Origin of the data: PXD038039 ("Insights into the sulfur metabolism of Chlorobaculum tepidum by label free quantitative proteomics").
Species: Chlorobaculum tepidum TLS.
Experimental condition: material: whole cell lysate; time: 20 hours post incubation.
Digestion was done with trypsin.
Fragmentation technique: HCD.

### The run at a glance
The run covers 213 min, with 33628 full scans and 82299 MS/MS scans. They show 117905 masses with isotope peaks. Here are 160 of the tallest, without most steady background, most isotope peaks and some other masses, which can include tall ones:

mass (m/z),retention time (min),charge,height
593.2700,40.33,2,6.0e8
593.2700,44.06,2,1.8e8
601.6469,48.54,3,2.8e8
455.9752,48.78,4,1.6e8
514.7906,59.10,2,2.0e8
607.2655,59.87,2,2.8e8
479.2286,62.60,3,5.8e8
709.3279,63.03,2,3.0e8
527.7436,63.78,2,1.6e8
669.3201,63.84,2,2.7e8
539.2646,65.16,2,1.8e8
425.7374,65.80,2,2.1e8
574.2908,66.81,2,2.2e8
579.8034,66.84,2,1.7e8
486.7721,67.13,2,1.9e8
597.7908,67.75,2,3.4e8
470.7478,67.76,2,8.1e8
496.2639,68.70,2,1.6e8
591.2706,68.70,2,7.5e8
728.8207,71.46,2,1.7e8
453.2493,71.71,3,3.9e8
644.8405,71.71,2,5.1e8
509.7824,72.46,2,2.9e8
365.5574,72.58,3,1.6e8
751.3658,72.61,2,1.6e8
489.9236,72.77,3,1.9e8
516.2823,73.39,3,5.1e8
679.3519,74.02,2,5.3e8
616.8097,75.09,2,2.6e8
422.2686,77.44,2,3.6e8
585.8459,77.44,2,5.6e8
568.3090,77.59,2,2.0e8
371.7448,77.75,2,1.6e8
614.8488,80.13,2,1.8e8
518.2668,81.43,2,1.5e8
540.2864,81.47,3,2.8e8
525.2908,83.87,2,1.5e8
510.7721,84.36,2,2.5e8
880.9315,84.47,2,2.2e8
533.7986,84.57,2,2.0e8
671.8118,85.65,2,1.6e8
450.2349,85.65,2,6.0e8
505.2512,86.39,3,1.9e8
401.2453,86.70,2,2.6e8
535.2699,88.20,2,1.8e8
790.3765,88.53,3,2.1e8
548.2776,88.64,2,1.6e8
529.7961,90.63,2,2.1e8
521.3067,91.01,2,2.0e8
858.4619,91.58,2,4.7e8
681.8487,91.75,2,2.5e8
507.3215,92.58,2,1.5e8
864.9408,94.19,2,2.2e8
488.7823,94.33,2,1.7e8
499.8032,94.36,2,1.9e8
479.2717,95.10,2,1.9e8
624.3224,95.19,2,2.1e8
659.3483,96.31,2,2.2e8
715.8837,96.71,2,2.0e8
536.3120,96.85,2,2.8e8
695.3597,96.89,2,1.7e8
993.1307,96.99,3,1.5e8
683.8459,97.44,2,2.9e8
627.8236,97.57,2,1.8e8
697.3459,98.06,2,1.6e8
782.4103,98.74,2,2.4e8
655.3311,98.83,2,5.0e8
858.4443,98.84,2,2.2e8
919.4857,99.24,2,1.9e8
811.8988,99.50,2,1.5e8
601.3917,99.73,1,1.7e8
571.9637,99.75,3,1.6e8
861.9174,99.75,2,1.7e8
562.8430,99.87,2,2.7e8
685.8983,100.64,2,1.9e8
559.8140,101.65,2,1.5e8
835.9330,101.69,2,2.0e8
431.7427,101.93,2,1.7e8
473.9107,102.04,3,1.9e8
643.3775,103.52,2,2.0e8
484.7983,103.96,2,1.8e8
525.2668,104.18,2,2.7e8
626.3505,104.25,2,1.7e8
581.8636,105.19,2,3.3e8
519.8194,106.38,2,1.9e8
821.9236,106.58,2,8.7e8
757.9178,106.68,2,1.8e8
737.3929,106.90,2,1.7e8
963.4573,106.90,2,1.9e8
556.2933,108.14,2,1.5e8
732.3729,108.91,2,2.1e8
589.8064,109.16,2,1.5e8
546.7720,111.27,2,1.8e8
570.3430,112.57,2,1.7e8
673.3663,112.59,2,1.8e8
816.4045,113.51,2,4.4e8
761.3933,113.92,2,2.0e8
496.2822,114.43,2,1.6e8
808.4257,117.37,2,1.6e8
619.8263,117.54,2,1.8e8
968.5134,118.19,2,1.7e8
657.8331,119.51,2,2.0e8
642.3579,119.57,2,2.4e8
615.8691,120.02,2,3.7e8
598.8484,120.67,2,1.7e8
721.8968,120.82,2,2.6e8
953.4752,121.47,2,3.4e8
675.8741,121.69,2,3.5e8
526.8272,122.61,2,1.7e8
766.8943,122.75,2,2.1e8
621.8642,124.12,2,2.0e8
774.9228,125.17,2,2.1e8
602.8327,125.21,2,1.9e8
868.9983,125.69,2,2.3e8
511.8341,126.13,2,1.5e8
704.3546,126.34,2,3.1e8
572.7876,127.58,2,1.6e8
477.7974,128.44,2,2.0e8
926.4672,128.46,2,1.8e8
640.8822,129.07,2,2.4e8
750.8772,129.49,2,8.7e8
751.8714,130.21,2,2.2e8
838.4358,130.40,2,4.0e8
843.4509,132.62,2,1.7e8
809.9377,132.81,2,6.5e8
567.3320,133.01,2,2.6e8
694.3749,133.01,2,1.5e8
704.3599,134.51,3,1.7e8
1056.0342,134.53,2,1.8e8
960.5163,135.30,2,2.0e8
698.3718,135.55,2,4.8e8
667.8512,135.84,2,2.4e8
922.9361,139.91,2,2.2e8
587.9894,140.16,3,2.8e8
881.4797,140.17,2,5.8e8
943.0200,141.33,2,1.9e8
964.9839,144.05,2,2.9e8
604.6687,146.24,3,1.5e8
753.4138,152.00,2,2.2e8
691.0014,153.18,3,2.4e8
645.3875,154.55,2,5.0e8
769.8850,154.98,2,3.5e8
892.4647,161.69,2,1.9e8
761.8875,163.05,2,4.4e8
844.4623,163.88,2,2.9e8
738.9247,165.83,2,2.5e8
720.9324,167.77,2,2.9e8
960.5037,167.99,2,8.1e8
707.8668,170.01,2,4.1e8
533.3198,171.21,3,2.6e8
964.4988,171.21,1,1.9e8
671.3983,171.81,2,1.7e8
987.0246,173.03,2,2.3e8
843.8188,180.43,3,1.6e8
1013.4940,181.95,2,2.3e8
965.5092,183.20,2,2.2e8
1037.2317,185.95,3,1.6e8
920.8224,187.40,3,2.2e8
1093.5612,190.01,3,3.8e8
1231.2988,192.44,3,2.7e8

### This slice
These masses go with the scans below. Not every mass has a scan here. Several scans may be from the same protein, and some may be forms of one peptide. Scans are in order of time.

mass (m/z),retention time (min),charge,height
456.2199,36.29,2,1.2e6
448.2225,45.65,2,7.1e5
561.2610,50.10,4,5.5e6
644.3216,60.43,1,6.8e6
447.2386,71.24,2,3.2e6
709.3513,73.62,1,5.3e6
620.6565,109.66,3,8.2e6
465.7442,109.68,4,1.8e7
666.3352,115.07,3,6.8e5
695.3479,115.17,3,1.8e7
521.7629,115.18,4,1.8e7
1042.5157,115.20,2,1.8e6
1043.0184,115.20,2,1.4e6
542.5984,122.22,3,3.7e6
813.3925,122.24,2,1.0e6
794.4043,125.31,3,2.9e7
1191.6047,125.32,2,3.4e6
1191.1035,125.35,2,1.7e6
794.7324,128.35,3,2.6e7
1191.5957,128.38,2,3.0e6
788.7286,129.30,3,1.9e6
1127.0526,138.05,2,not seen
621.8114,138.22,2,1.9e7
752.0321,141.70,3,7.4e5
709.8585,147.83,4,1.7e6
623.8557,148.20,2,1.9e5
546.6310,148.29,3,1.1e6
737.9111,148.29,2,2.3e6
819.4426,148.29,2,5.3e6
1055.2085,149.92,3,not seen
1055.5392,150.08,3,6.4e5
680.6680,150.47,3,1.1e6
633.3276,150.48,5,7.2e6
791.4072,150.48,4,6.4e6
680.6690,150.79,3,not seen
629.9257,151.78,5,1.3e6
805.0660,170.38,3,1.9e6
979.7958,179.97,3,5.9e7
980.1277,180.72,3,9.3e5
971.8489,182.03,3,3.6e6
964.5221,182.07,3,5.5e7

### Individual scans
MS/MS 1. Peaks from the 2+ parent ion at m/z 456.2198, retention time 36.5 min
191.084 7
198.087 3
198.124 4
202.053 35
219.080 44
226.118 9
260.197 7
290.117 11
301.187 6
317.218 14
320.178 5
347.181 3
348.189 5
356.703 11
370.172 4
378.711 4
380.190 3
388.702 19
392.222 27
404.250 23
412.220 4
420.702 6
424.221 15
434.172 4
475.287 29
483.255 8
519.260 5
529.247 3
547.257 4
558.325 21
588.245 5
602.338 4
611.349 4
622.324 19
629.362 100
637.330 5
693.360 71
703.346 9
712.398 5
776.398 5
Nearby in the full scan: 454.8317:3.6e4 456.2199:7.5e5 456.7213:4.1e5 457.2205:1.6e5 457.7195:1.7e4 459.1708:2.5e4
Peptide call: AM[Oxidation]AM[Oxidation]ASGLK
Confidence: 99%
Source protein: Alpha oxoglutarate ferredoxin oxidoreductase, beta subunit (CT0162, Q8KG08)
Peak annotations:
260.197	y2
317.218	y3
404.250	y4
475.287	y5
622.324	y6
693.360	y7
347.181	y7²⁺
420.702	y8²⁺
219.080	b2
290.117	b3
558.325	y6-CH4SO
629.362	y7-CH4SO
776.398	y8-CH4SO
388.702	y8-CH4SO²⁺
226.118	b3-CH4SO
588.245	b7-CH4SO
191.084	a2
424.221	prec-CH4SO²⁺

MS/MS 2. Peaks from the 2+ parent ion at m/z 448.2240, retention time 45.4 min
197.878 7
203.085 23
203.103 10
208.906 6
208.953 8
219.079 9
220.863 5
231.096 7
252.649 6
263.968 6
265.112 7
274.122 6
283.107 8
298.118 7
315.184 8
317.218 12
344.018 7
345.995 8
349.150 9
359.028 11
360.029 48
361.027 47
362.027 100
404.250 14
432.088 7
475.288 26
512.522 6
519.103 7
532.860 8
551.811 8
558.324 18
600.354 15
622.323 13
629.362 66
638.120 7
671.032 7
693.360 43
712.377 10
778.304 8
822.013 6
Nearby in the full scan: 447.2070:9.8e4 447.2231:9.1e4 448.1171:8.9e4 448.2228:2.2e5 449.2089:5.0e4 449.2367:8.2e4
Compared with scan 1, this peptide measures about 15.99 Da lighter. Recurring here: that scan's y3, y4, y5, y6 and y7. Shifted by that mass: scan 1's b2 to 203.085, b3 to 274.122.
Peptide call: AMAM[Oxidation]ASGLK
Confidence: 99%
Source protein: Alpha oxoglutarate ferredoxin oxidoreductase, beta subunit (CT0162, Q8KG08)
Peak annotations:
317.218	y3
404.250	y4
475.288	y5
622.323	y6
693.360	y7
203.085	b2
274.122	b3
558.324	y6-CH4SO
629.362	y7-CH4SO

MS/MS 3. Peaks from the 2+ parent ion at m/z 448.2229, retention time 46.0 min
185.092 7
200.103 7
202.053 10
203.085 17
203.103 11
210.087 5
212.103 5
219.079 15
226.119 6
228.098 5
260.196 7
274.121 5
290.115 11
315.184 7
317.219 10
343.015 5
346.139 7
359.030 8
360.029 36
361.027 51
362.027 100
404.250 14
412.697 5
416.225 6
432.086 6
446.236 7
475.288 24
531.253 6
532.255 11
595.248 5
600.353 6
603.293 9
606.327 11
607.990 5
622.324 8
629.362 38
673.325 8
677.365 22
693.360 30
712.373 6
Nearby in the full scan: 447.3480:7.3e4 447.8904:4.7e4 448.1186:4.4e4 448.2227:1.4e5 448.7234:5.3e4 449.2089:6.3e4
Same precursor as scan 2. A modification may sit on another residue here, which would move the fragments between the two sites. The peaks in common include that scan's y3, y4 and y5.
Peptide call: AM[Oxidation]AMASGLK
Confidence: 85%
Also possible: AMAM[Oxidation]ASGLK - 10%
These differ only in where the modification sits.
Source protein: Alpha oxoglutarate ferredoxin oxidoreductase, beta subunit (CT0162, Q8KG08)
Peak annotations for the first candidate:
260.196	y2
317.219	y3
404.250	y4
475.288	y5
606.327	y6
677.365	y7
219.079	b2
290.115	b3
226.119	b3-CH4SO
416.225	prec-CH4SO²⁺
274.121	int(AMA)

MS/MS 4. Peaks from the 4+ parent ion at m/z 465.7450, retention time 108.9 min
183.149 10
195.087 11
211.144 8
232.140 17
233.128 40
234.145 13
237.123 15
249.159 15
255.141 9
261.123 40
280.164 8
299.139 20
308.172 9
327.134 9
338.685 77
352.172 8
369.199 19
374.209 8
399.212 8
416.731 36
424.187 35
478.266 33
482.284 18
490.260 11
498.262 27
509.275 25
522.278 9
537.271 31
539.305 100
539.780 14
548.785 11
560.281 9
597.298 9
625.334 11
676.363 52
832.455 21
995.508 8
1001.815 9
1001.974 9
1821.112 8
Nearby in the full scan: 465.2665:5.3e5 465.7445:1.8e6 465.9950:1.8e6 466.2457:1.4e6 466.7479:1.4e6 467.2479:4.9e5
Peptide call: LPYYINTYGVHGIHGR
Confidence: 99%
Source protein: Alpha oxoglutarate ferredoxin oxidoreductase, beta subunit (CT0162, Q8KG08)
Peak annotations:
232.140	y2
369.199	y3
482.284	y4
539.305	y5
676.363	y6
338.685	y6²⁺
832.455	y8
416.731	y8²⁺
995.508	y9
498.262	y9²⁺
548.785	y10²⁺
211.144	b2
374.209	b3
537.271	b4
352.172	y3-NH3
522.278	y5-NH3
539.780	y10-H2O²⁺
597.298	y11-NH3²⁺
183.149	a2
509.275	a4
195.087	int(HG)
233.128	int(PY-CO)
261.123	int(PY)
299.139	int(YY-CO)
308.172	int(HGI)
327.134	int(YY)
424.187	int(PYY)

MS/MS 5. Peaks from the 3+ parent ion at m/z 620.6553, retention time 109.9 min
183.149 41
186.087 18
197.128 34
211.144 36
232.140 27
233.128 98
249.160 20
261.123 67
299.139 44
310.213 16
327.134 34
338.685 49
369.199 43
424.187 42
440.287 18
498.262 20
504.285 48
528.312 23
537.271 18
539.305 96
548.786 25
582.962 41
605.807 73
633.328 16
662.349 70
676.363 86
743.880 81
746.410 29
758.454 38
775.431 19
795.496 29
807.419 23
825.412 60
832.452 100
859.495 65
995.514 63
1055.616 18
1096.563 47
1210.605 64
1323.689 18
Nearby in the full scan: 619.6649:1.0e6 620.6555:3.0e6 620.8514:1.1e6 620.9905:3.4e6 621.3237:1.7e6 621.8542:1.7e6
Same neutral mass as scan 4, in a different charge state. Recurring here: scan 4's y3, y5, y6, y6²⁺, y8, y9, y9²⁺ and y10²⁺.
Peptide call: LPYYINTYGVHGIHGR
Confidence: 99%
Source protein: Alpha oxoglutarate ferredoxin oxidoreductase, beta subunit (CT0162, Q8KG08)
Peak annotations:
232.140	y2
369.199	y3
539.305	y5
676.363	y6
338.685	y6²⁺
775.431	y7
832.452	y8
995.514	y9
498.262	y9²⁺
1096.563	y10
548.786	y10²⁺
1210.605	y11
605.807	y11²⁺
1323.689	y12
662.349	y12²⁺
743.880	y13²⁺
825.412	y14²⁺
582.962	y15³⁺
211.144	b2
537.271	b4
183.149	a2
233.128	int(PY-CO)
261.123	int(PY)
299.139	int(YY-CO)
327.134	int(YY)
424.187	int(PYY)

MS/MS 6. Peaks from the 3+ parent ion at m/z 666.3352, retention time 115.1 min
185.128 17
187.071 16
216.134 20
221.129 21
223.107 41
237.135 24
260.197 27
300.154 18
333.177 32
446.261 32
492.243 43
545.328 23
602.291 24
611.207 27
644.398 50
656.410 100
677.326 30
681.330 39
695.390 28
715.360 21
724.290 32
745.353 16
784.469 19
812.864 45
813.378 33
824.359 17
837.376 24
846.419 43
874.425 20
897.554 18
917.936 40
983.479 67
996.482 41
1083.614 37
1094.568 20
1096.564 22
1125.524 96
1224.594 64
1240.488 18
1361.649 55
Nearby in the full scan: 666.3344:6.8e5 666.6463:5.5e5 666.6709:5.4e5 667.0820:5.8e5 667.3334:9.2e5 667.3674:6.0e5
Peptide call: GVSKDDLWIHDENDLIK
Confidence: 90%
Source protein: Alpha oxoglutarate ferredoxin oxidoreductase, beta subunit (CT0162, Q8KG08)
Peak annotations:
260.197	y2
846.419	y7
983.479	y8
492.243	y8²⁺
1096.564	y9
715.360	b7
812.864	b14²⁺
216.134	a3

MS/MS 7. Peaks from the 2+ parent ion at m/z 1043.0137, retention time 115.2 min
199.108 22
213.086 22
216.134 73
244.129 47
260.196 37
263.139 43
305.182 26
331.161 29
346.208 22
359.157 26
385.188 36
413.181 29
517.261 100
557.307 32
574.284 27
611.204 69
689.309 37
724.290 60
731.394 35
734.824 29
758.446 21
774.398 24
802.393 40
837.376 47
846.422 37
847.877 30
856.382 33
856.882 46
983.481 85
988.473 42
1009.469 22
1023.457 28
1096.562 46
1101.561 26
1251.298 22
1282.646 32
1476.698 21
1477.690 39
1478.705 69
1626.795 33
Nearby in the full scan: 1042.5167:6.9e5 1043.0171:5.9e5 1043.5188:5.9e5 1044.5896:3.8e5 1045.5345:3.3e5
Peptide call: SGVSKDDLWIHDENDLIK picked at isotope +1
Confidence: 90%
Source protein: Alpha oxoglutarate ferredoxin oxidoreductase, beta subunit (CT0162, Q8KG08)
Peak annotations:
260.196	y2
731.394	y6
846.422	y7
983.481	y8
1096.562	y9
1282.646	y10
244.129	b3
331.161	b4
574.284	b6
689.309	b7
802.393	b8
988.473	b9
1101.561	b10
856.382	b15²⁺
847.877	b15-NH3²⁺
216.134	a3
774.398	a8
359.157	int(KDD)
856.882	b15²⁺ M+1

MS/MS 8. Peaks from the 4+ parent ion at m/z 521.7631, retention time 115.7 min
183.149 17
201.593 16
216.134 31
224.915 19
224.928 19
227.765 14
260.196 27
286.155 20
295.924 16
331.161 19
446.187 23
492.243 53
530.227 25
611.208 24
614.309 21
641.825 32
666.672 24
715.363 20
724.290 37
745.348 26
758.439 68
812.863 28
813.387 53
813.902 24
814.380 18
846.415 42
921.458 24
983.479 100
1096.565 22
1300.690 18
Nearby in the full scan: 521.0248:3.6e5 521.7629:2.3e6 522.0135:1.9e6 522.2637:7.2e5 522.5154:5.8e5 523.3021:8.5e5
Compared with scan 6, the neutral mass is about 87.04 Da heavier. The peaks in common include that scan's y2, y7, y8, y8²⁺ and y9.
Peptide call: SGVSKDDLWIHDENDLIK
Confidence: 90%
Source protein: Alpha oxoglutarate ferredoxin oxidoreductase, beta subunit (CT0162, Q8KG08)
Peak annotations:
260.196	y2
846.415	y7
983.479	y8
492.243	y8²⁺
1096.565	y9
641.825	y10²⁺
813.387	y13²⁺
614.309	y15³⁺
331.161	b4
216.134	a3
446.187	int(SKDD)
530.227	int(DDLW)

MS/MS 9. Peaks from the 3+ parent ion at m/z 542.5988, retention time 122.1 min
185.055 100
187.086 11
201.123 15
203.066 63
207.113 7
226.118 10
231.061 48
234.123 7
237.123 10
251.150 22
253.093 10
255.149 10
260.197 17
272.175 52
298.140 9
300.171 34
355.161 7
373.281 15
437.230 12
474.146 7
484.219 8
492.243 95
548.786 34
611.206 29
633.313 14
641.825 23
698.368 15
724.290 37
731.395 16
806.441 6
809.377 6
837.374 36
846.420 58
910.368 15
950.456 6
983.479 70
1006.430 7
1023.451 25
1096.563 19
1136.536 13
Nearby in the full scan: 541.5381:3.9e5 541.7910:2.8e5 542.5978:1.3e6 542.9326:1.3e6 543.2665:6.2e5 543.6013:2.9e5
Against scan 6, this peptide measures about 371.21 Da lighter. Shared peaks include that scan's y2, y7, y8, y8²⁺ and y9.
Peptide call: DDLWIHDENDLIK
Confidence: 99%
Source protein: Alpha oxoglutarate ferredoxin oxidoreductase, beta subunit (CT0162, Q8KG08)
Peak annotations:
260.197	y2
373.281	y3
731.395	y6
846.420	y7
983.479	y8
492.243	y8²⁺
1096.563	y9
548.786	y9²⁺
641.825	y10²⁺
698.368	y11²⁺
231.061	b2
633.313	y10-NH3²⁺
1006.430	b8-H2O
203.066	a2
251.150	int(IH)
253.093	int(HD)
272.175	int(LW-CO)
300.171	int(LW)
437.230	int(WIH)
474.146	int(DEND)

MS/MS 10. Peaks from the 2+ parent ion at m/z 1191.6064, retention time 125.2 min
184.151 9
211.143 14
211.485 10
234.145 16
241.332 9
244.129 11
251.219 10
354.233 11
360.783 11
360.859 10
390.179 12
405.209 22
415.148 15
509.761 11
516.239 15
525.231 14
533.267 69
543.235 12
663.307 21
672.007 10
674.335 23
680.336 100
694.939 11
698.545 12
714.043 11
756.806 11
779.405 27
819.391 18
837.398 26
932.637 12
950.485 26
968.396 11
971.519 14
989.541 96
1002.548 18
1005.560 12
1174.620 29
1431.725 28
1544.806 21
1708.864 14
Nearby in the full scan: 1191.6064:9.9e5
Peptide call: KDDTTLYLEQGQPLVFGANGSK picked at isotope +1
Confidence: 99%
Source protein: Alpha oxoglutarate ferredoxin oxidoreductase, beta subunit (CT0162, Q8KG08)
Peak annotations:
234.145	y2
405.209	y4
533.267	y6
680.336	y7
779.405	y8
989.541	y10
1174.620	y12
1431.725	y14
1544.806	y15
244.129	b2
674.335	b6
837.398	b7
950.485	b8
516.239	y6-NH3
663.307	y7-NH3
819.391	b7-H2O
211.143	int(PL)
390.179	int(FGAN)

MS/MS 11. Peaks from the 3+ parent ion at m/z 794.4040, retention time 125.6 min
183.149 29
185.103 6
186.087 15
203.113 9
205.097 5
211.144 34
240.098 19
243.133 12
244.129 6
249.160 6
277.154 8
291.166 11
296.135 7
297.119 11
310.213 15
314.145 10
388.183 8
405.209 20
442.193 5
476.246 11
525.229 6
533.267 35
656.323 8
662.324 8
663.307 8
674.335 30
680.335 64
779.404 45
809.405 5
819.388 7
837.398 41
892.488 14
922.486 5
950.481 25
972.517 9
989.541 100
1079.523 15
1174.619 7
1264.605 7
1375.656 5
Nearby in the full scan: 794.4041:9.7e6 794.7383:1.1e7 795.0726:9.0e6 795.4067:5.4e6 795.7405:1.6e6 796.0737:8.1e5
Peptide call: KDDTTLYLEQGQPLVFGANGSK
Confidence: 99%
Source protein: Alpha oxoglutarate ferredoxin oxidoreductase, beta subunit (CT0162, Q8KG08)
Peak annotations:
291.166	y3
405.209	y4
476.246	y5
533.267	y6
680.335	y7
779.404	y8
892.488	y9
989.541	y10
1174.619	y12
244.129	b2
674.335	b6
837.398	b7
950.481	b8
1079.523	b9
1264.605	b11
388.183	y4-NH3
662.324	y7-H2O
663.307	y7-NH3
972.517	y10-NH3
442.193	b4-H2O
656.323	b6-H2O
819.388	b7-H2O
809.405	a7
922.486	a8
183.149	int(PL-CO)
186.087	int(QG)
205.097	int(FG)
211.144	int(PL)
243.133	int(LE)
249.160	int(LY-CO)
277.154	int(LY)
310.213	int(PLV)
314.145	int(QGQ)

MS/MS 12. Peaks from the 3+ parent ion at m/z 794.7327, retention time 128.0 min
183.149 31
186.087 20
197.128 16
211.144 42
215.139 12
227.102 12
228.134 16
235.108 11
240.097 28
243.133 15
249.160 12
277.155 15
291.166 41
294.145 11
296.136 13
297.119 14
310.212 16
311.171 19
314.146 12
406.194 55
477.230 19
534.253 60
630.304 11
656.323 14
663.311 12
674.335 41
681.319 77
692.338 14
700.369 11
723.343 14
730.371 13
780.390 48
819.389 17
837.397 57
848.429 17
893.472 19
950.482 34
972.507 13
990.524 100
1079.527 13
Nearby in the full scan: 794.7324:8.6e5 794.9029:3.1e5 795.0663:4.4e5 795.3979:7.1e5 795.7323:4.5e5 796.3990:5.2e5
Against scan 11, the neutral mass is about 0.99 Da heavier. Recurring here: that scan's b6, b7, b8, b9 and y3. Moved by the same mass: scan 11's y4 to 406.194, y5 to 477.230, y6 to 534.253, y7 to 681.319, y8 to 780.390.
Peptide call: KDDTTLYLEQGQPLVFGAN[Deamidated]GSK
Confidence: 99%
Source protein: Alpha oxoglutarate ferredoxin oxidoreductase, beta subunit (CT0162, Q8KG08)
Peak annotations:
291.166	y3
406.194	y4
477.230	y5
534.253	y6
681.319	y7
780.390	y8
893.472	y9
990.524	y10
674.335	b6
837.397	b7
950.482	b8
1079.527	b9
663.311	y7-H2O
972.507	y10-H2O
227.102	b2-NH3
656.323	b6-H2O
819.389	b7-H2O
183.149	int(PL-CO)
186.087	int(QG)
197.128	int(TL-H2O)
211.144	int(PL)
215.139	int(TL)
243.133	int(LE)
249.160	int(LY-CO)
277.155	int(LY)
310.212	int(PLV)
314.146	int(QGQ)

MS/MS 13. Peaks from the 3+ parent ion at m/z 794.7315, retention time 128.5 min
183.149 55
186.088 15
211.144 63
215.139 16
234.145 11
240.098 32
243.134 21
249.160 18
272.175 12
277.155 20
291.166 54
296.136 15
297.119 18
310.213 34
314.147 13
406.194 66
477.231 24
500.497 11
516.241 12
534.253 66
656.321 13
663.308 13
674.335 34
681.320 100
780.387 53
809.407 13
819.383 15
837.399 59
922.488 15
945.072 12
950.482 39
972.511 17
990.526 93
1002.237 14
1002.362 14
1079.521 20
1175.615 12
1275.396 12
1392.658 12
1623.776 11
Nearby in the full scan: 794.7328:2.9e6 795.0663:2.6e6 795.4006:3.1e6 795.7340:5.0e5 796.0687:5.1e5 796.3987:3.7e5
Same precursor as scan 12. Shared peaks include that scan's b9, y3, y4, y5, y6, y7, y8 and y10.
Peptide call: KDDTTLYLEQGQPLVFGAN[Deamidated]GSK
Confidence: 99%
Source protein: Alpha oxoglutarate ferredoxin oxidoreductase, beta subunit (CT0162, Q8KG08)
Peak annotations:
234.145	y2
291.166	y3
406.194	y4
477.231	y5
534.253	y6
681.320	y7
780.387	y8
990.526	y10
1175.615	y12
674.335	b6
837.399	b7
950.482	b8
1079.521	b9
1392.658	b12
516.241	y6-H2O
663.308	y7-H2O
972.511	y10-H2O
656.321	b6-H2O
819.383	b7-H2O
809.407	a7
922.488	a8
183.149	int(PL-CO)
186.088	int(QG)
211.144	int(PL)
215.139	int(TL)
243.134	int(LE)
249.160	int(LY-CO)
277.155	int(LY)
310.213	int(PLV)
314.147	int(QGQ)

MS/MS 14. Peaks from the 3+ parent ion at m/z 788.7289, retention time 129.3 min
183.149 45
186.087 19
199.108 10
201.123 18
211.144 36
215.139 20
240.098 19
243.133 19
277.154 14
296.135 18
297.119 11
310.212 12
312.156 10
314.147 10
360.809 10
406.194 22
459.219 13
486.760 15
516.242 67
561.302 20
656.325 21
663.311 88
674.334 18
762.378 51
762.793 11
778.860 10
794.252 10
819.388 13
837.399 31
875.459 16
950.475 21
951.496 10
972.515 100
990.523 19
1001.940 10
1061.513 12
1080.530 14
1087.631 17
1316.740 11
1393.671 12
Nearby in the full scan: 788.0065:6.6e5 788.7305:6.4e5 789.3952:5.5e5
Peptide call: KDDTTLYLEQGQPLVFGAN[Ammonia-loss]GSK
Confidence: 35%
Source protein: Alpha oxoglutarate ferredoxin oxidoreductase, beta subunit (CT0162, Q8KG08), if the peptide is right
Peak annotations:
459.219	y5
516.242	y6
663.311	y7
762.378	y8
875.459	y9
972.515	y10
486.760	y10²⁺
674.334	b6
837.399	b7
950.475	b8
656.325	b6-H2O
819.388	b7-H2O
1061.513	b9-H2O
183.149	int(PL-CO)
186.087	int(QG)
211.144	int(PL)
215.139	int(TL)
243.133	int(LE)
277.154	int(LY)
310.212	int(PLV)
314.147	int(QGQ)
406.194	int(YLE)

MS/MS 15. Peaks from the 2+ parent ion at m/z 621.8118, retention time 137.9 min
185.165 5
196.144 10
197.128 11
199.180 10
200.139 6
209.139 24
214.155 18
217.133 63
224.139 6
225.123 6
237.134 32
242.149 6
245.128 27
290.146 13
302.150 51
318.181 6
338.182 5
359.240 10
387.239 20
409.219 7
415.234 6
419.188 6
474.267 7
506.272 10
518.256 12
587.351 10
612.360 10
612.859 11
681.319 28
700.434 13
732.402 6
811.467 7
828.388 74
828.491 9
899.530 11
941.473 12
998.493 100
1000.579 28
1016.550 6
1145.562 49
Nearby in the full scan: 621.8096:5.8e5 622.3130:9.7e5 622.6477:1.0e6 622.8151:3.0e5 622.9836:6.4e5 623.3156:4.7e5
Peptide call: PFGIFYVEDR
Confidence: 99%
Source protein: Alpha oxoglutarate ferredoxin oxidoreductase, beta subunit (CT0162, Q8KG08)
Peak annotations:
290.146	y2
419.188	y3
518.256	y4
681.319	y5
828.388	y6
941.473	y7
998.493	y8
1145.562	y9
245.128	b2
302.150	b3
415.234	b4
217.133	a2
387.239	a4
318.181	int(FGI)

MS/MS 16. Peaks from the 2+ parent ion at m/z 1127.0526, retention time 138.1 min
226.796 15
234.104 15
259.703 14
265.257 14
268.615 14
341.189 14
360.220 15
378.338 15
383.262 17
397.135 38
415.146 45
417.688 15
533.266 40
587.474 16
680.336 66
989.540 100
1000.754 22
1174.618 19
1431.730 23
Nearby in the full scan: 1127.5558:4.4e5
Compared with scan 11, the neutral mass is about 128.10 Da lighter. The peaks in common include that scan's y6, y7, y10 and y12.
Peptide call: DDTTLYLEQGQPLVFGANGSK
Confidence: 90%
Source protein: Alpha oxoglutarate ferredoxin oxidoreductase, beta subunit (CT0162, Q8KG08)
Peak annotations:
533.266	y6
680.336	y7
989.540	y10
1174.618	y12
1431.730	y14
415.146	b4-H2O

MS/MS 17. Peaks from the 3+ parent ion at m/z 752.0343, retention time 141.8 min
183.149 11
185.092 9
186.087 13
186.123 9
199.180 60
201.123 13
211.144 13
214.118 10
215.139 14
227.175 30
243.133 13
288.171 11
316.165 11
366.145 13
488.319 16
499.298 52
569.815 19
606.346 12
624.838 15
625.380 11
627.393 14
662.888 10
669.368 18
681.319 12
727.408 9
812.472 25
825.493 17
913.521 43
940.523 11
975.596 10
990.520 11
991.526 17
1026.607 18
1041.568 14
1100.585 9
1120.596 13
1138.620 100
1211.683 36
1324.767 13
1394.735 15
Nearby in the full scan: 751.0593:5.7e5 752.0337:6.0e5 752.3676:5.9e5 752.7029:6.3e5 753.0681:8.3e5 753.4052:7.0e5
Peptide call: no confident match

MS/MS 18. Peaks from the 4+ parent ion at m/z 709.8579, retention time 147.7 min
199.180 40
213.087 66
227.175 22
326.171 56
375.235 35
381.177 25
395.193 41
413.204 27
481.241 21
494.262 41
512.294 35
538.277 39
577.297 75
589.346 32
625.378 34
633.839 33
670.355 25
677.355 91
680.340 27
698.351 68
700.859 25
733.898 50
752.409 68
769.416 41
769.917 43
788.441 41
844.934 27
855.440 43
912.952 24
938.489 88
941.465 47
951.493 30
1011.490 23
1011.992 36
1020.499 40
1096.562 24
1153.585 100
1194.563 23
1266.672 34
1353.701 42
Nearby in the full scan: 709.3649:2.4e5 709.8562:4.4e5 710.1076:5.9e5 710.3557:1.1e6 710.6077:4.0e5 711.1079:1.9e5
Peptide call: PDLSVWVGTGDGDALSIGGNHYIHTVR
Confidence: 99%
Source protein: Alpha oxoglutarate ferredoxin oxidoreductase, beta subunit (CT0162, Q8KG08)
Peak annotations:
375.235	y3
512.294	y4
625.378	y5
788.441	y6
1096.562	y9
1153.585	y10
577.297	y10²⁺
1266.672	y11
633.839	y11²⁺
1353.701	y12
677.355	y12²⁺
733.898	y13²⁺
769.416	y14²⁺
855.440	y16²⁺
912.952	y17²⁺
941.465	y18²⁺
1020.499	y20²⁺
213.087	b2
326.171	b3
413.204	b4
698.351	b6
1011.490	y20-H2O²⁺
1011.992	y20-NH3²⁺
395.193	b4-H2O
494.262	b5-H2O
680.340	b6-H2O
670.355	a6
769.917	y14²⁺ M+1

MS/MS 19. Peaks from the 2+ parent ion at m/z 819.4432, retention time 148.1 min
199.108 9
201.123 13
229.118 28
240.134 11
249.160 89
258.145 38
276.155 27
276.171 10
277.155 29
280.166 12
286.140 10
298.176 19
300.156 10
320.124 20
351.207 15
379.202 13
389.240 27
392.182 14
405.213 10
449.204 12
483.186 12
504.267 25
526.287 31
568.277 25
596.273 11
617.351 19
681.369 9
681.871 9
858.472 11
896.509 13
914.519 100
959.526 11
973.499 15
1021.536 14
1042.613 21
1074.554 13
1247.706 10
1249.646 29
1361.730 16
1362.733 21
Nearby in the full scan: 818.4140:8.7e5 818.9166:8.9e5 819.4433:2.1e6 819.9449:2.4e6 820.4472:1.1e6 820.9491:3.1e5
Peptide call: YLDGFKPTVIDLEK
Confidence: 99%
Source protein: Alpha oxoglutarate ferredoxin oxidoreductase, beta subunit (CT0162, Q8KG08)
Peak annotations:
276.155	y2
389.240	y3
504.267	y4
617.351	y5
914.519	y8
1042.613	y9
1361.730	y12
681.369	y12²⁺
277.155	b2
392.182	b3
449.204	b4
596.273	b5
1021.536	b9
1249.646	b11
1362.733	b12
681.871	b12²⁺
258.145	y2-H2O
896.509	y8-H2O
249.160	a2
568.277	a5
199.108	int(PT)
201.123	int(TV)
229.118	int(LD)
276.171	int(FK)
280.166	int(PTV-H2O)
286.140	int(LDG)
298.176	int(PTV)
320.124	int(DGF)
526.287	int(PTVID)

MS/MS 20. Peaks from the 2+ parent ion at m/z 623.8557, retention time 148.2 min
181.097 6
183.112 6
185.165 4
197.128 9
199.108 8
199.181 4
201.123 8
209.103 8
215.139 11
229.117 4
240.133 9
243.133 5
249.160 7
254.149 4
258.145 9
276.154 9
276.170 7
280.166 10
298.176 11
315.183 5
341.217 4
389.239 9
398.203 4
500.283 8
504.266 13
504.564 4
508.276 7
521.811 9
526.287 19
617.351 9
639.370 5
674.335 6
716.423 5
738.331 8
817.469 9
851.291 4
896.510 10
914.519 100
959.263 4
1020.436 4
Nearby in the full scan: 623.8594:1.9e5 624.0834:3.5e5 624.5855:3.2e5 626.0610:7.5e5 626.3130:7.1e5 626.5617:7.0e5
Compared with scan 19, this peptide measures about 391.18 Da lighter. Recurring here: scan 19's y2, y3, y4, y5 and y8.
Peptide call: GFKPTVIDLEK
Confidence: 99%
Source protein: Alpha oxoglutarate ferredoxin oxidoreductase, beta subunit (CT0162, Q8KG08)
Peak annotations:
276.154	y2
389.239	y3
504.266	y4
617.351	y5
716.423	y6
817.469	y7
914.519	y8
521.811	y9²⁺
258.145	y2-H2O
896.510	y8-H2O
315.183	b3-H2O
181.097	int(PT-H2O)
183.112	int(TV-H2O)
199.108	int(PT)
201.123	int(TV)
215.139	int(LE-CO)
229.117	int(ID)
243.133	int(LE)
276.170	int(FK)
280.166	int(PTV-H2O)
298.176	int(PTV)
526.287	int(PTVID)
639.370	int(PTVIDL)

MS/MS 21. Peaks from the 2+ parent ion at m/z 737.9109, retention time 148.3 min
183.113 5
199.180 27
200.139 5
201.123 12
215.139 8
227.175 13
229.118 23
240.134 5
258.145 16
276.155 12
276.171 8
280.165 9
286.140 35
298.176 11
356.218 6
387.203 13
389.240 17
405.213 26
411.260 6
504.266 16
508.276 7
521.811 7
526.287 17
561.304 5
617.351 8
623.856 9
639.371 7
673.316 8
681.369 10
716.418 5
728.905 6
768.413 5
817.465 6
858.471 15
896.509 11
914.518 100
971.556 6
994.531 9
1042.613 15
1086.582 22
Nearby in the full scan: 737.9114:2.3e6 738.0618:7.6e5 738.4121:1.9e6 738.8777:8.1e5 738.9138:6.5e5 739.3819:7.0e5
Relative to scan 19, this peptide measures about 163.06 Da lighter. The two peak together, so the shorter may have broken off the longer in the ion source. Shared peaks include that scan's y2, y3, y4, y5, y8, y9 and y12²⁺. Shifted by that mass: that scan's b3 to 229.118 (b2 here), b4 to 286.140 (b3 here), b9 to 858.471 (b8 here), b11 to 1086.582 (b10 here).
Peptide call: LDGFKPTVIDLEK
Confidence: 99%
Source protein: Alpha oxoglutarate ferredoxin oxidoreductase, beta subunit (CT0162, Q8KG08)
Peak annotations:
276.155	y2
389.240	y3
504.266	y4
617.351	y5
716.418	y6
817.465	y7
914.518	y8
1042.613	y9
521.811	y9²⁺
623.856	y11²⁺
681.369	y12²⁺
229.118	b2
286.140	b3
561.304	b5
858.471	b8
971.556	b9
1086.582	b10
896.509	y8-H2O
201.123	a2
258.145	a3
728.905	prec-H2O²⁺
276.171	int(FK)
280.165	int(PTV-H2O)
298.176	int(PTV)
411.260	int(PTVI)
526.287	int(PTVID)
639.371	int(PTVIDL)

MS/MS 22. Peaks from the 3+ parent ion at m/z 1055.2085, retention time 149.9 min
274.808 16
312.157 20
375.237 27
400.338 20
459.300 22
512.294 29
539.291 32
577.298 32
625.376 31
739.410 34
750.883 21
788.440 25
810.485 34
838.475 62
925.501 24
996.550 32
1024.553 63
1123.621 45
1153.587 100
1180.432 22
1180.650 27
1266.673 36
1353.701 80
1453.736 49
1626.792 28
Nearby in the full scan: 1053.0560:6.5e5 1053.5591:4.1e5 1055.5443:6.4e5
Peptide call: VARPDLSVWVGTGDGDALSIGGNHYIHTVR picked at isotope +1
Confidence: 99%
Source protein: Alpha oxoglutarate ferredoxin oxidoreductase, beta subunit (CT0162, Q8KG08)
Peak annotations:
375.237	y3
512.294	y4
625.376	y5
788.440	y6
925.501	y7
1153.587	y10
577.298	y10²⁺
1266.673	y11
1353.701	y12
539.291	b5
739.410	b7
838.475	b8
1024.553	b9
1123.621	b10
1180.650	b11
1453.736	b14
810.485	a8

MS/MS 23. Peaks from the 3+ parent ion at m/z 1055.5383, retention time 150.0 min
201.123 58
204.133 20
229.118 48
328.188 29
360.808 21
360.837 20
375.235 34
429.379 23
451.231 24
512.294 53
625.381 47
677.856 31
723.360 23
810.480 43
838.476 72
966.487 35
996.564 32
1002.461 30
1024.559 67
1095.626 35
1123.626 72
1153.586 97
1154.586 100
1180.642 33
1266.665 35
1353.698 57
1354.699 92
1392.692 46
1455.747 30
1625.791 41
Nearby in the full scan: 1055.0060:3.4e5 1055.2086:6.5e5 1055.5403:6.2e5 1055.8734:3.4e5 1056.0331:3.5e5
Peptide call: VARPDLSVWVGTGDGDALSIGGNHYIHTVR picked at isotope +2
Confidence: 80%
Also possible: VARPDLSVWVGTGDGDALSIGGN[Deamidated]HYIHTVR picked at isotope +1 - 5%
A deamidated peptide is hard to tell from a heavier isotope of the unmodified one.
Source protein: Alpha oxoglutarate ferredoxin oxidoreductase, beta subunit (CT0162, Q8KG08)
Peak annotations for the first candidate:
375.235	y3
512.294	y4
625.381	y5
1153.586	y10
1266.665	y11
1353.698	y12
838.476	b8
1024.559	b9
1123.626	b10
1180.642	b11
1625.791	b16
810.480	a8
996.564	a9
1095.626	a10
201.123	int(LS)
229.118	int(DL)
1154.586	y10 M+1
1354.699	y12 M+1

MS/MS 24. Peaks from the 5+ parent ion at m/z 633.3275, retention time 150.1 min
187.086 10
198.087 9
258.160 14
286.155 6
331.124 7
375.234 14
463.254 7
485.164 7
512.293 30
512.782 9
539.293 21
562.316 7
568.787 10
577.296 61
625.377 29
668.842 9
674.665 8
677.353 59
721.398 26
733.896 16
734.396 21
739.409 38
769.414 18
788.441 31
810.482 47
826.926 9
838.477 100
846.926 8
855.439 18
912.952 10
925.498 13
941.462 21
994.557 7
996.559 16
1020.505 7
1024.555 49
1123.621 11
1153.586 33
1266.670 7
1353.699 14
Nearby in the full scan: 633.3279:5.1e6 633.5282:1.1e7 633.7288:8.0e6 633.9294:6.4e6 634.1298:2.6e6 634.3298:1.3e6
Relative to scan 18, this peptide measures about 326.20 Da heavier. Shared peaks include that scan's y12, y12²⁺, y13²⁺, y14²⁺, y16²⁺, y17²⁺, y18²⁺ and y20²⁺. Shifted by that mass: scan 18's b2 to 539.293 (b5 here), b4 to 739.409 (b7 here), b6 to 1024.555 (b9 here).
Peptide call: VARPDLSVWVGTGDGDALSIGGNHYIHTVR
Confidence: 99%
Source protein: Alpha oxoglutarate ferredoxin oxidoreductase, beta subunit (CT0162, Q8KG08)
Peak annotations:
375.234	y3
512.293	y4
625.377	y5
788.441	y6
925.498	y7
463.254	y7²⁺
1153.586	y10
577.296	y10²⁺
1266.670	y11
1353.699	y12
677.353	y12²⁺
733.896	y13²⁺
769.414	y14²⁺
826.926	y15²⁺
855.439	y16²⁺
912.952	y17²⁺
941.462	y18²⁺
1020.505	y20²⁺
539.293	b5
739.409	b7
838.477	b8
1024.555	b9
512.782	b9²⁺
1123.621	b10
562.316	b10²⁺
568.787	y10-NH3²⁺
668.842	y12-NH3²⁺
846.926	y16-NH3²⁺
721.398	b7-H2O
810.482	a8
996.559	a9
258.160	int(VW-CO)
286.155	int(VW)
331.124	int(GTGD)
734.396	y13²⁺ M+1

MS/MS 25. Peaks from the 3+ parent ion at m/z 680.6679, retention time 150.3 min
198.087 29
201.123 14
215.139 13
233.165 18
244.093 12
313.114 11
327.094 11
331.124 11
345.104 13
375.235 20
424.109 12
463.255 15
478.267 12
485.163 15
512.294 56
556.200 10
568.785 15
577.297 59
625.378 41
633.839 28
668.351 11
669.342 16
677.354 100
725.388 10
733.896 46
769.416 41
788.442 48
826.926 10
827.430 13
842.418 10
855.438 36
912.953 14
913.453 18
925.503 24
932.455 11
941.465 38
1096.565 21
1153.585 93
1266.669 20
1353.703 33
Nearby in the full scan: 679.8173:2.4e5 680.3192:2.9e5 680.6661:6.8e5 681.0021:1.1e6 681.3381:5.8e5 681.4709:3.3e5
Relative to scan 18, the neutral mass is about 796.42 Da lighter. Recurring here: scan 18's y11²⁺, y12, y12²⁺, y13²⁺, y14²⁺, y16²⁺, y17²⁺ and y18²⁺.
Peptide call: GTGDGDALSIGGNHYIHTVR
Confidence: 99%
Source protein: Alpha oxoglutarate ferredoxin oxidoreductase, beta subunit (CT0162, Q8KG08)
Peak annotations:
375.235	y3
512.294	y4
625.378	y5
788.442	y6
925.503	y7
463.255	y7²⁺
1096.565	y9
1153.585	y10
577.297	y10²⁺
1266.669	y11
633.839	y11²⁺
1353.703	y12
677.354	y12²⁺
733.896	y13²⁺
769.416	y14²⁺
826.926	y15²⁺
855.438	y16²⁺
912.953	y17²⁺
941.465	y18²⁺
331.124	b4
568.785	y10-NH3²⁺
668.351	y12-H2O²⁺
725.388	y13-NH3²⁺
932.455	y18-H2O²⁺
198.087	b3-H2O
313.114	b4-H2O
485.163	b6-H2O
556.200	b7-H2O
201.123	int(LS)
244.093	int(GDA)
345.104	int(GDGD)
827.430	y15²⁺ M+1
913.453	y17²⁺ M+1

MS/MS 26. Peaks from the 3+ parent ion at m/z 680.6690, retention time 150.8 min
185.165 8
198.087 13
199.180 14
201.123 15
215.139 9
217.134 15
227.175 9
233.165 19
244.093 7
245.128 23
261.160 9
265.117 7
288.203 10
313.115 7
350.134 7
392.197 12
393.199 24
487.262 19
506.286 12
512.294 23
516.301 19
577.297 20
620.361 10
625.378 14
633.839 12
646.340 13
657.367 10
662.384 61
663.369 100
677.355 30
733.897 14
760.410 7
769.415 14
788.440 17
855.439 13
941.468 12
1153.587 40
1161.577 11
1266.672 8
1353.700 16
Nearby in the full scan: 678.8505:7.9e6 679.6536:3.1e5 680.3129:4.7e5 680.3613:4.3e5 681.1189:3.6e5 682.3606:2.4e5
The same precursor as scan 25. The peaks in common include that scan's y11, y11²⁺, y12, y12²⁺, y13²⁺, y14²⁺, y16²⁺ and y18²⁺.
Peptide call: GTGDGDALSIGGNHYIHTVR
Confidence: 99%
Source protein: Alpha oxoglutarate ferredoxin oxidoreductase, beta subunit (CT0162, Q8KG08)
Peak annotations:
512.294	y4
625.378	y5
788.440	y6
1153.587	y10
577.297	y10²⁺
1266.672	y11
633.839	y11²⁺
1353.700	y12
677.355	y12²⁺
733.897	y13²⁺
769.415	y14²⁺
855.439	y16²⁺
941.468	y18²⁺
760.410	y14-H2O²⁺
198.087	b3-H2O
313.115	b4-H2O
244.093	int(GDA)

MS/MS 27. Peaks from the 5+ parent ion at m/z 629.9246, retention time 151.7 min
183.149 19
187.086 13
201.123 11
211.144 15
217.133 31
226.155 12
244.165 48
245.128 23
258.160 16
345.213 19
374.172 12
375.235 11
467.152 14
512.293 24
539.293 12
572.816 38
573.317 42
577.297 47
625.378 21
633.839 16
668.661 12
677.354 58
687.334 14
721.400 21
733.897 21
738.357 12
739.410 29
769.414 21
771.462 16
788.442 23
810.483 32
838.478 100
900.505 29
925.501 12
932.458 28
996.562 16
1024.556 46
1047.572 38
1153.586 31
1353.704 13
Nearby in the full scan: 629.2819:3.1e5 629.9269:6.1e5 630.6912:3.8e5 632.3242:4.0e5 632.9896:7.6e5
Peptide call: not identified

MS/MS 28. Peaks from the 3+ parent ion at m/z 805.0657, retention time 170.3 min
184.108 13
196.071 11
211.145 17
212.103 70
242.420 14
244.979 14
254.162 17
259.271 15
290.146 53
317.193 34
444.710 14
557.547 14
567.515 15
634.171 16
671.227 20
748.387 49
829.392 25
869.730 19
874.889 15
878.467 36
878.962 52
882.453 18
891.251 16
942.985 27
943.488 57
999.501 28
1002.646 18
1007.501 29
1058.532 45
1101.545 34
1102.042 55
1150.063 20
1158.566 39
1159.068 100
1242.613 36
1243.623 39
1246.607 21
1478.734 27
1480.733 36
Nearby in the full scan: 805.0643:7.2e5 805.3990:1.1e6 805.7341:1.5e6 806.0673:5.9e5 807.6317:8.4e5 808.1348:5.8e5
Peptide call: PNSTEEFLPRPFGIFYVEDR
Confidence: 90%
Source protein: Alpha oxoglutarate ferredoxin oxidoreductase, beta subunit (CT0162, Q8KG08)
Peak annotations:
290.146	y2
1242.613	y10
748.387	y12²⁺
878.467	y14²⁺
942.985	y15²⁺
1007.501	y16²⁺
1101.545	y18²⁺
1158.566	y19²⁺
212.103	b2
1478.734	y12-NH3
1150.063	y19-NH3²⁺
184.108	a2
878.962	y14²⁺ M+1
943.488	y15²⁺ M+1
1102.042	y18²⁺ M+1
1159.068	y19²⁺ M+1
1243.623	y10 M+1

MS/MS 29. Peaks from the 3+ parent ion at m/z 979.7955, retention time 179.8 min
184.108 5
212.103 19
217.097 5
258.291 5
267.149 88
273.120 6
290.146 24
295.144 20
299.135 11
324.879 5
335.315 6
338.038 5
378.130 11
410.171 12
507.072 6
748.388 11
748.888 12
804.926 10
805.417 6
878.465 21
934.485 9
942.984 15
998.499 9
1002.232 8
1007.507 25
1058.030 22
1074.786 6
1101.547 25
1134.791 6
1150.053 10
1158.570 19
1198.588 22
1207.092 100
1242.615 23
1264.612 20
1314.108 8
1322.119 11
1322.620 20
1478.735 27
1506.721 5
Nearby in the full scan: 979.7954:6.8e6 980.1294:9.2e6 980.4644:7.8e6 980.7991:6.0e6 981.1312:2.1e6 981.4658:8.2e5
Compared with scan 28, the neutral mass is about 524.19 Da heavier. Recurring here: scan 28's y2, y10, y12²⁺, y14²⁺, y15²⁺, y16²⁺, y18²⁺ and y19²⁺.
Peptide call: FFDDPNSTEEFLPRPFGIFYVEDR
Confidence: 99%
Source protein: Alpha oxoglutarate ferredoxin oxidoreductase, beta subunit (CT0162, Q8KG08)
Peak annotations:
290.146	y2
998.499	y8
1242.615	y10
748.388	y12²⁺
804.926	y13²⁺
878.465	y14²⁺
942.984	y15²⁺
1007.507	y16²⁺
1058.030	y17²⁺
1101.547	y18²⁺
1158.570	y19²⁺
1207.092	y20²⁺
1264.612	y21²⁺
1322.119	y22²⁺
295.144	b2
410.171	b3
273.120	y2-NH3
1478.735	y12-NH3
1150.053	y19-NH3²⁺
1198.588	y20-NH3²⁺
267.149	a2
184.108	int(PN-CO)
212.103	int(PN)
299.135	int(PNS)
378.130	int(FDD)
748.888	y12²⁺ M+1
1322.620	y22²⁺ M+1

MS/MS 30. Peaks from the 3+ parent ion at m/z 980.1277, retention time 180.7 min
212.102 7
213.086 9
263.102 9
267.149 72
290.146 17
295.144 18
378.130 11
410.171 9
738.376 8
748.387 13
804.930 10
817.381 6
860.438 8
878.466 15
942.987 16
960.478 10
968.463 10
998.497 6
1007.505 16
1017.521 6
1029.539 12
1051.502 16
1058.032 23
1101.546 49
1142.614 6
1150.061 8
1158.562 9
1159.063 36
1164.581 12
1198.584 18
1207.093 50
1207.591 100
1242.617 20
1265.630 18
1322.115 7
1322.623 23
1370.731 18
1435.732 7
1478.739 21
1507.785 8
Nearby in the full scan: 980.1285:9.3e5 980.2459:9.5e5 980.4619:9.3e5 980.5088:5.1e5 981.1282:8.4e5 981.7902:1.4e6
Peptide call: FFDDPNSTEEFLPRPFGIFYVEDR picked at isotope +1
Confidence: 60%
Also possible: FFDDPN[Deamidated]STEEFLPRPFGIFYVEDR - 30%
A deamidated peptide is hard to tell from a heavier isotope of the unmodified one.
Source protein: Alpha oxoglutarate ferredoxin oxidoreductase, beta subunit (CT0162, Q8KG08)
Peak annotations for the first candidate:
290.146	y2
998.497	y8
1242.617	y10
748.387	y12²⁺
804.930	y13²⁺
878.466	y14²⁺
942.987	y15²⁺
1007.505	y16²⁺
1058.032	y17²⁺
1101.546	y18²⁺
1158.562	y19²⁺
1207.093	y20²⁺
1322.115	y22²⁺
295.144	b2
410.171	b3
1478.739	y12-NH3
1150.061	y19-NH3²⁺
1198.584	y20-NH3²⁺
267.149	a2
212.102	int(PN)
213.086	int(DP)
263.102	int(FD)
378.130	int(FDD)
1159.063	y19²⁺ M+1
1207.591	y20²⁺ M+1
1322.623	y22²⁺ M+1

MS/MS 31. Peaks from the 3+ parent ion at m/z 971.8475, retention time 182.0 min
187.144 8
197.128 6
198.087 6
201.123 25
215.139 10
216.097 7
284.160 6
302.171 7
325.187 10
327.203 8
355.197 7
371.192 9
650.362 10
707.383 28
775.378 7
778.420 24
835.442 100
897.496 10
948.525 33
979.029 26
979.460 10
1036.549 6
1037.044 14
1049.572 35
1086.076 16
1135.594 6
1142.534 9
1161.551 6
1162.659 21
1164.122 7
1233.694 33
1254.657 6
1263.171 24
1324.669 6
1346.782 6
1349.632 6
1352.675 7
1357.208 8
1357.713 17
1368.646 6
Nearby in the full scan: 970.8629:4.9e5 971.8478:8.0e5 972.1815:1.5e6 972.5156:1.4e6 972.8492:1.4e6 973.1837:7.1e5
Peptide call: TVTSPTGVVDYPINTIALTLGAGGTFVAR with a sodium ion in place of a proton (+21.982 Da); the site is not settled
Confidence: 90%
Source protein: Alpha oxoglutarate ferredoxin oxidoreductase, beta subunit (CT0162, Q8KG08)
Peak annotations:
650.362	y6
707.383	y7
778.420	y8
835.442	y9
948.525	y10
1049.572	y11
1162.659	y12
1233.694	y13
1346.782	y14
1036.549	y20²⁺
1086.076	y21²⁺
1164.122	y23²⁺
1263.171	y25²⁺
1357.208	y27²⁺
201.123	b2
302.171	b3
1142.534	b11
1352.675	b13
1254.657	y25-NH3²⁺
284.160	b3-H2O
371.192	b4-H2O
1324.669	a13
187.144	int(TI-CO)
197.128	int(TI-H2O)
198.087	int(NT-H2O)
215.139	int(TI)
216.097	int(NT)
325.187	int(PIN)
355.197	int(PTGV)
1037.044	y20²⁺ M+1
1357.713	y27²⁺ M+1

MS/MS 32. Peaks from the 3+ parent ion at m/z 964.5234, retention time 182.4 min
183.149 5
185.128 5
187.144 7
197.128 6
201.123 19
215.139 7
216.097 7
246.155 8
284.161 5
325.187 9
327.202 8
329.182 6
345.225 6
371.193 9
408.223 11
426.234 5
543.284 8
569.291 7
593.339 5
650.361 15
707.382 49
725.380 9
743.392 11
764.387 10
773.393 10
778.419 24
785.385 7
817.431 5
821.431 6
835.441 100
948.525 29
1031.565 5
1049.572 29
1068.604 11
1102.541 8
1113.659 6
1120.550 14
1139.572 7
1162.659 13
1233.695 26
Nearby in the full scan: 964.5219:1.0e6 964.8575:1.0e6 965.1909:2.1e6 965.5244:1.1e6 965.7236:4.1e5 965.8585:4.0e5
Against scan 31, the neutral mass is about 21.97 Da lighter. The peaks in common include that scan's y6, y7, y8, y9, y10, y11, y12 and y13. Shifted by that mass: scan 31's b11 to 1120.550.
Peptide call: TVTSPTGVVDYPINTIALTLGAGGTFVAR
Confidence: 99%
Source protein: Alpha oxoglutarate ferredoxin oxidoreductase, beta subunit (CT0162, Q8KG08)
Peak annotations:
246.155	y2
345.225	y3
593.339	y5
650.361	y6
707.382	y7
778.419	y8
835.441	y9
948.525	y10
1049.572	y11
1162.659	y12
1233.695	y13
201.123	b2
743.392	b8
1120.550	b11
817.431	y9-H2O
1031.565	y11-H2O
284.161	b3-H2O
371.193	b4-H2O
569.291	b6-H2O
725.380	b8-H2O
1102.541	b11-H2O
185.128	int(IA)
187.144	int(TI-CO)
197.128	int(TI-H2O)
215.139	int(TI)
216.097	int(NT)
325.187	int(PIN)
329.182	int(INT)
426.234	int(PINT)

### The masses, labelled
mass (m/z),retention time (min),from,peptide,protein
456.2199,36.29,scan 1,AM[Oxidation]AM[Oxidation]ASGLK,"Alpha oxoglutarate ferredoxin oxidoreductase, beta subunit (Q8KG08)"
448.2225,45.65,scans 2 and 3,AMAM[Oxidation]ASGLK,"Alpha oxoglutarate ferredoxin oxidoreductase, beta subunit (Q8KG08)"
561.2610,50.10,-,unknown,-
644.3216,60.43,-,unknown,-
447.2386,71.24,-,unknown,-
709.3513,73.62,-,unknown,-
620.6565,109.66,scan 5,LPYYINTYGVHGIHGR,"Alpha oxoglutarate ferredoxin oxidoreductase, beta subunit (Q8KG08)"
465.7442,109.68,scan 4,LPYYINTYGVHGIHGR,"Alpha oxoglutarate ferredoxin oxidoreductase, beta subunit (Q8KG08)"
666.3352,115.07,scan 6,GVSKDDLWIHDENDLIK,"Alpha oxoglutarate ferredoxin oxidoreductase, beta subunit (Q8KG08)"
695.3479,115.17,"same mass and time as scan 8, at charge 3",SGVSKDDLWIHDENDLIK,"Alpha oxoglutarate ferredoxin oxidoreductase, beta subunit (Q8KG08)"
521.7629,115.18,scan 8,SGVSKDDLWIHDENDLIK,"Alpha oxoglutarate ferredoxin oxidoreductase, beta subunit (Q8KG08)"
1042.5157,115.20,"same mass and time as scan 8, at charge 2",SGVSKDDLWIHDENDLIK,"Alpha oxoglutarate ferredoxin oxidoreductase, beta subunit (Q8KG08)"
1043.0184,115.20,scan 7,SGVSKDDLWIHDENDLIK picked at isotope +1,"Alpha oxoglutarate ferredoxin oxidoreductase, beta subunit (Q8KG08)"
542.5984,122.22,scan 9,DDLWIHDENDLIK,"Alpha oxoglutarate ferredoxin oxidoreductase, beta subunit (Q8KG08)"
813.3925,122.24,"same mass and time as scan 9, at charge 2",DDLWIHDENDLIK,"Alpha oxoglutarate ferredoxin oxidoreductase, beta subunit (Q8KG08)"
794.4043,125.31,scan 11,KDDTTLYLEQGQPLVFGANGSK,"Alpha oxoglutarate ferredoxin oxidoreductase, beta subunit (Q8KG08)"
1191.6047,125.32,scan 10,KDDTTLYLEQGQPLVFGANGSK picked at isotope +1,"Alpha oxoglutarate ferredoxin oxidoreductase, beta subunit (Q8KG08)"
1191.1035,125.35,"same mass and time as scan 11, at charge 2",KDDTTLYLEQGQPLVFGANGSK,"Alpha oxoglutarate ferredoxin oxidoreductase, beta subunit (Q8KG08)"
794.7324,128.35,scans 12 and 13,KDDTTLYLEQGQPLVFGAN[Deamidated]GSK,"Alpha oxoglutarate ferredoxin oxidoreductase, beta subunit (Q8KG08)"
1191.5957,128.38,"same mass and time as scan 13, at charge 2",KDDTTLYLEQGQPLVFGAN[Deamidated]GSK,"Alpha oxoglutarate ferredoxin oxidoreductase, beta subunit (Q8KG08)"
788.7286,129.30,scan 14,KDDTTLYLEQGQPLVFGAN[Ammonia-loss]GSK (only a guess),"Alpha oxoglutarate ferredoxin oxidoreductase, beta subunit (Q8KG08), if the peptide is right"
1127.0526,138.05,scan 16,DDTTLYLEQGQPLVFGANGSK,"Alpha oxoglutarate ferredoxin oxidoreductase, beta subunit (Q8KG08)"
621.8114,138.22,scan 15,PFGIFYVEDR,"Alpha oxoglutarate ferredoxin oxidoreductase, beta subunit (Q8KG08)"
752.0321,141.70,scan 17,unknown,-
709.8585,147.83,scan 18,PDLSVWVGTGDGDALSIGGNHYIHTVR,"Alpha oxoglutarate ferredoxin oxidoreductase, beta subunit (Q8KG08)"
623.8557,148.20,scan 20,GFKPTVIDLEK,"Alpha oxoglutarate ferredoxin oxidoreductase, beta subunit (Q8KG08)"
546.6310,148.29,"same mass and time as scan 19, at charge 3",YLDGFKPTVIDLEK,"Alpha oxoglutarate ferredoxin oxidoreductase, beta subunit (Q8KG08)"
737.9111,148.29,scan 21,LDGFKPTVIDLEK,"Alpha oxoglutarate ferredoxin oxidoreductase, beta subunit (Q8KG08)"
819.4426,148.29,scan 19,YLDGFKPTVIDLEK,"Alpha oxoglutarate ferredoxin oxidoreductase, beta subunit (Q8KG08)"
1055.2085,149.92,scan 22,VARPDLSVWVGTGDGDALSIGGNHYIHTVR picked at isotope +1,"Alpha oxoglutarate ferredoxin oxidoreductase, beta subunit (Q8KG08)"
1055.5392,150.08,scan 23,VARPDLSVWVGTGDGDALSIGGNHYIHTVR picked at isotope +2 (uncertain),"Alpha oxoglutarate ferredoxin oxidoreductase, beta subunit (Q8KG08)"
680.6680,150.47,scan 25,GTGDGDALSIGGNHYIHTVR,"Alpha oxoglutarate ferredoxin oxidoreductase, beta subunit (Q8KG08)"
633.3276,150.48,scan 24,VARPDLSVWVGTGDGDALSIGGNHYIHTVR,"Alpha oxoglutarate ferredoxin oxidoreductase, beta subunit (Q8KG08)"
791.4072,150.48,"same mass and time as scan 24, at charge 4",VARPDLSVWVGTGDGDALSIGGNHYIHTVR,"Alpha oxoglutarate ferredoxin oxidoreductase, beta subunit (Q8KG08)"
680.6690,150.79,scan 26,GTGDGDALSIGGNHYIHTVR,"Alpha oxoglutarate ferredoxin oxidoreductase, beta subunit (Q8KG08)"
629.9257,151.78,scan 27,unknown,-
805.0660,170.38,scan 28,PNSTEEFLPRPFGIFYVEDR,"Alpha oxoglutarate ferredoxin oxidoreductase, beta subunit (Q8KG08)"
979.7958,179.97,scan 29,FFDDPNSTEEFLPRPFGIFYVEDR,"Alpha oxoglutarate ferredoxin oxidoreductase, beta subunit (Q8KG08)"
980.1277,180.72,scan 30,FFDDPNSTEEFLPRPFGIFYVEDR picked at isotope +1 (uncertain),"Alpha oxoglutarate ferredoxin oxidoreductase, beta subunit (Q8KG08)"
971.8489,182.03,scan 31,TVTSPTGVVDYPINTIALTLGAGGTFVAR with a sodium ion in place of a proton (+21.982 Da) (unlocalised),"Alpha oxoglutarate ferredoxin oxidoreductase, beta subunit (Q8KG08)"
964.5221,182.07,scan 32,TVTSPTGVVDYPINTIALTLGAGGTFVAR,"Alpha oxoglutarate ferredoxin oxidoreductase, beta subunit (Q8KG08)"

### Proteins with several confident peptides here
- Scans 1, 2, 3, 4, 5, 6, 7, 8, 9, 10, 11, 12, 13, 15, 16, 18, 19, 20, 21, 22, 23, 24, 25, 26, 28, 29, 30, 31 and 32: 17 peptides of Alpha oxoglutarate ferredoxin oxidoreductase, beta subunit (CT0162, Q8KG08). These scans cover residues 60-114, 146-174, 222-243, 246-277 and 284-307 of its 342 residues. Scan 14 may belong here too.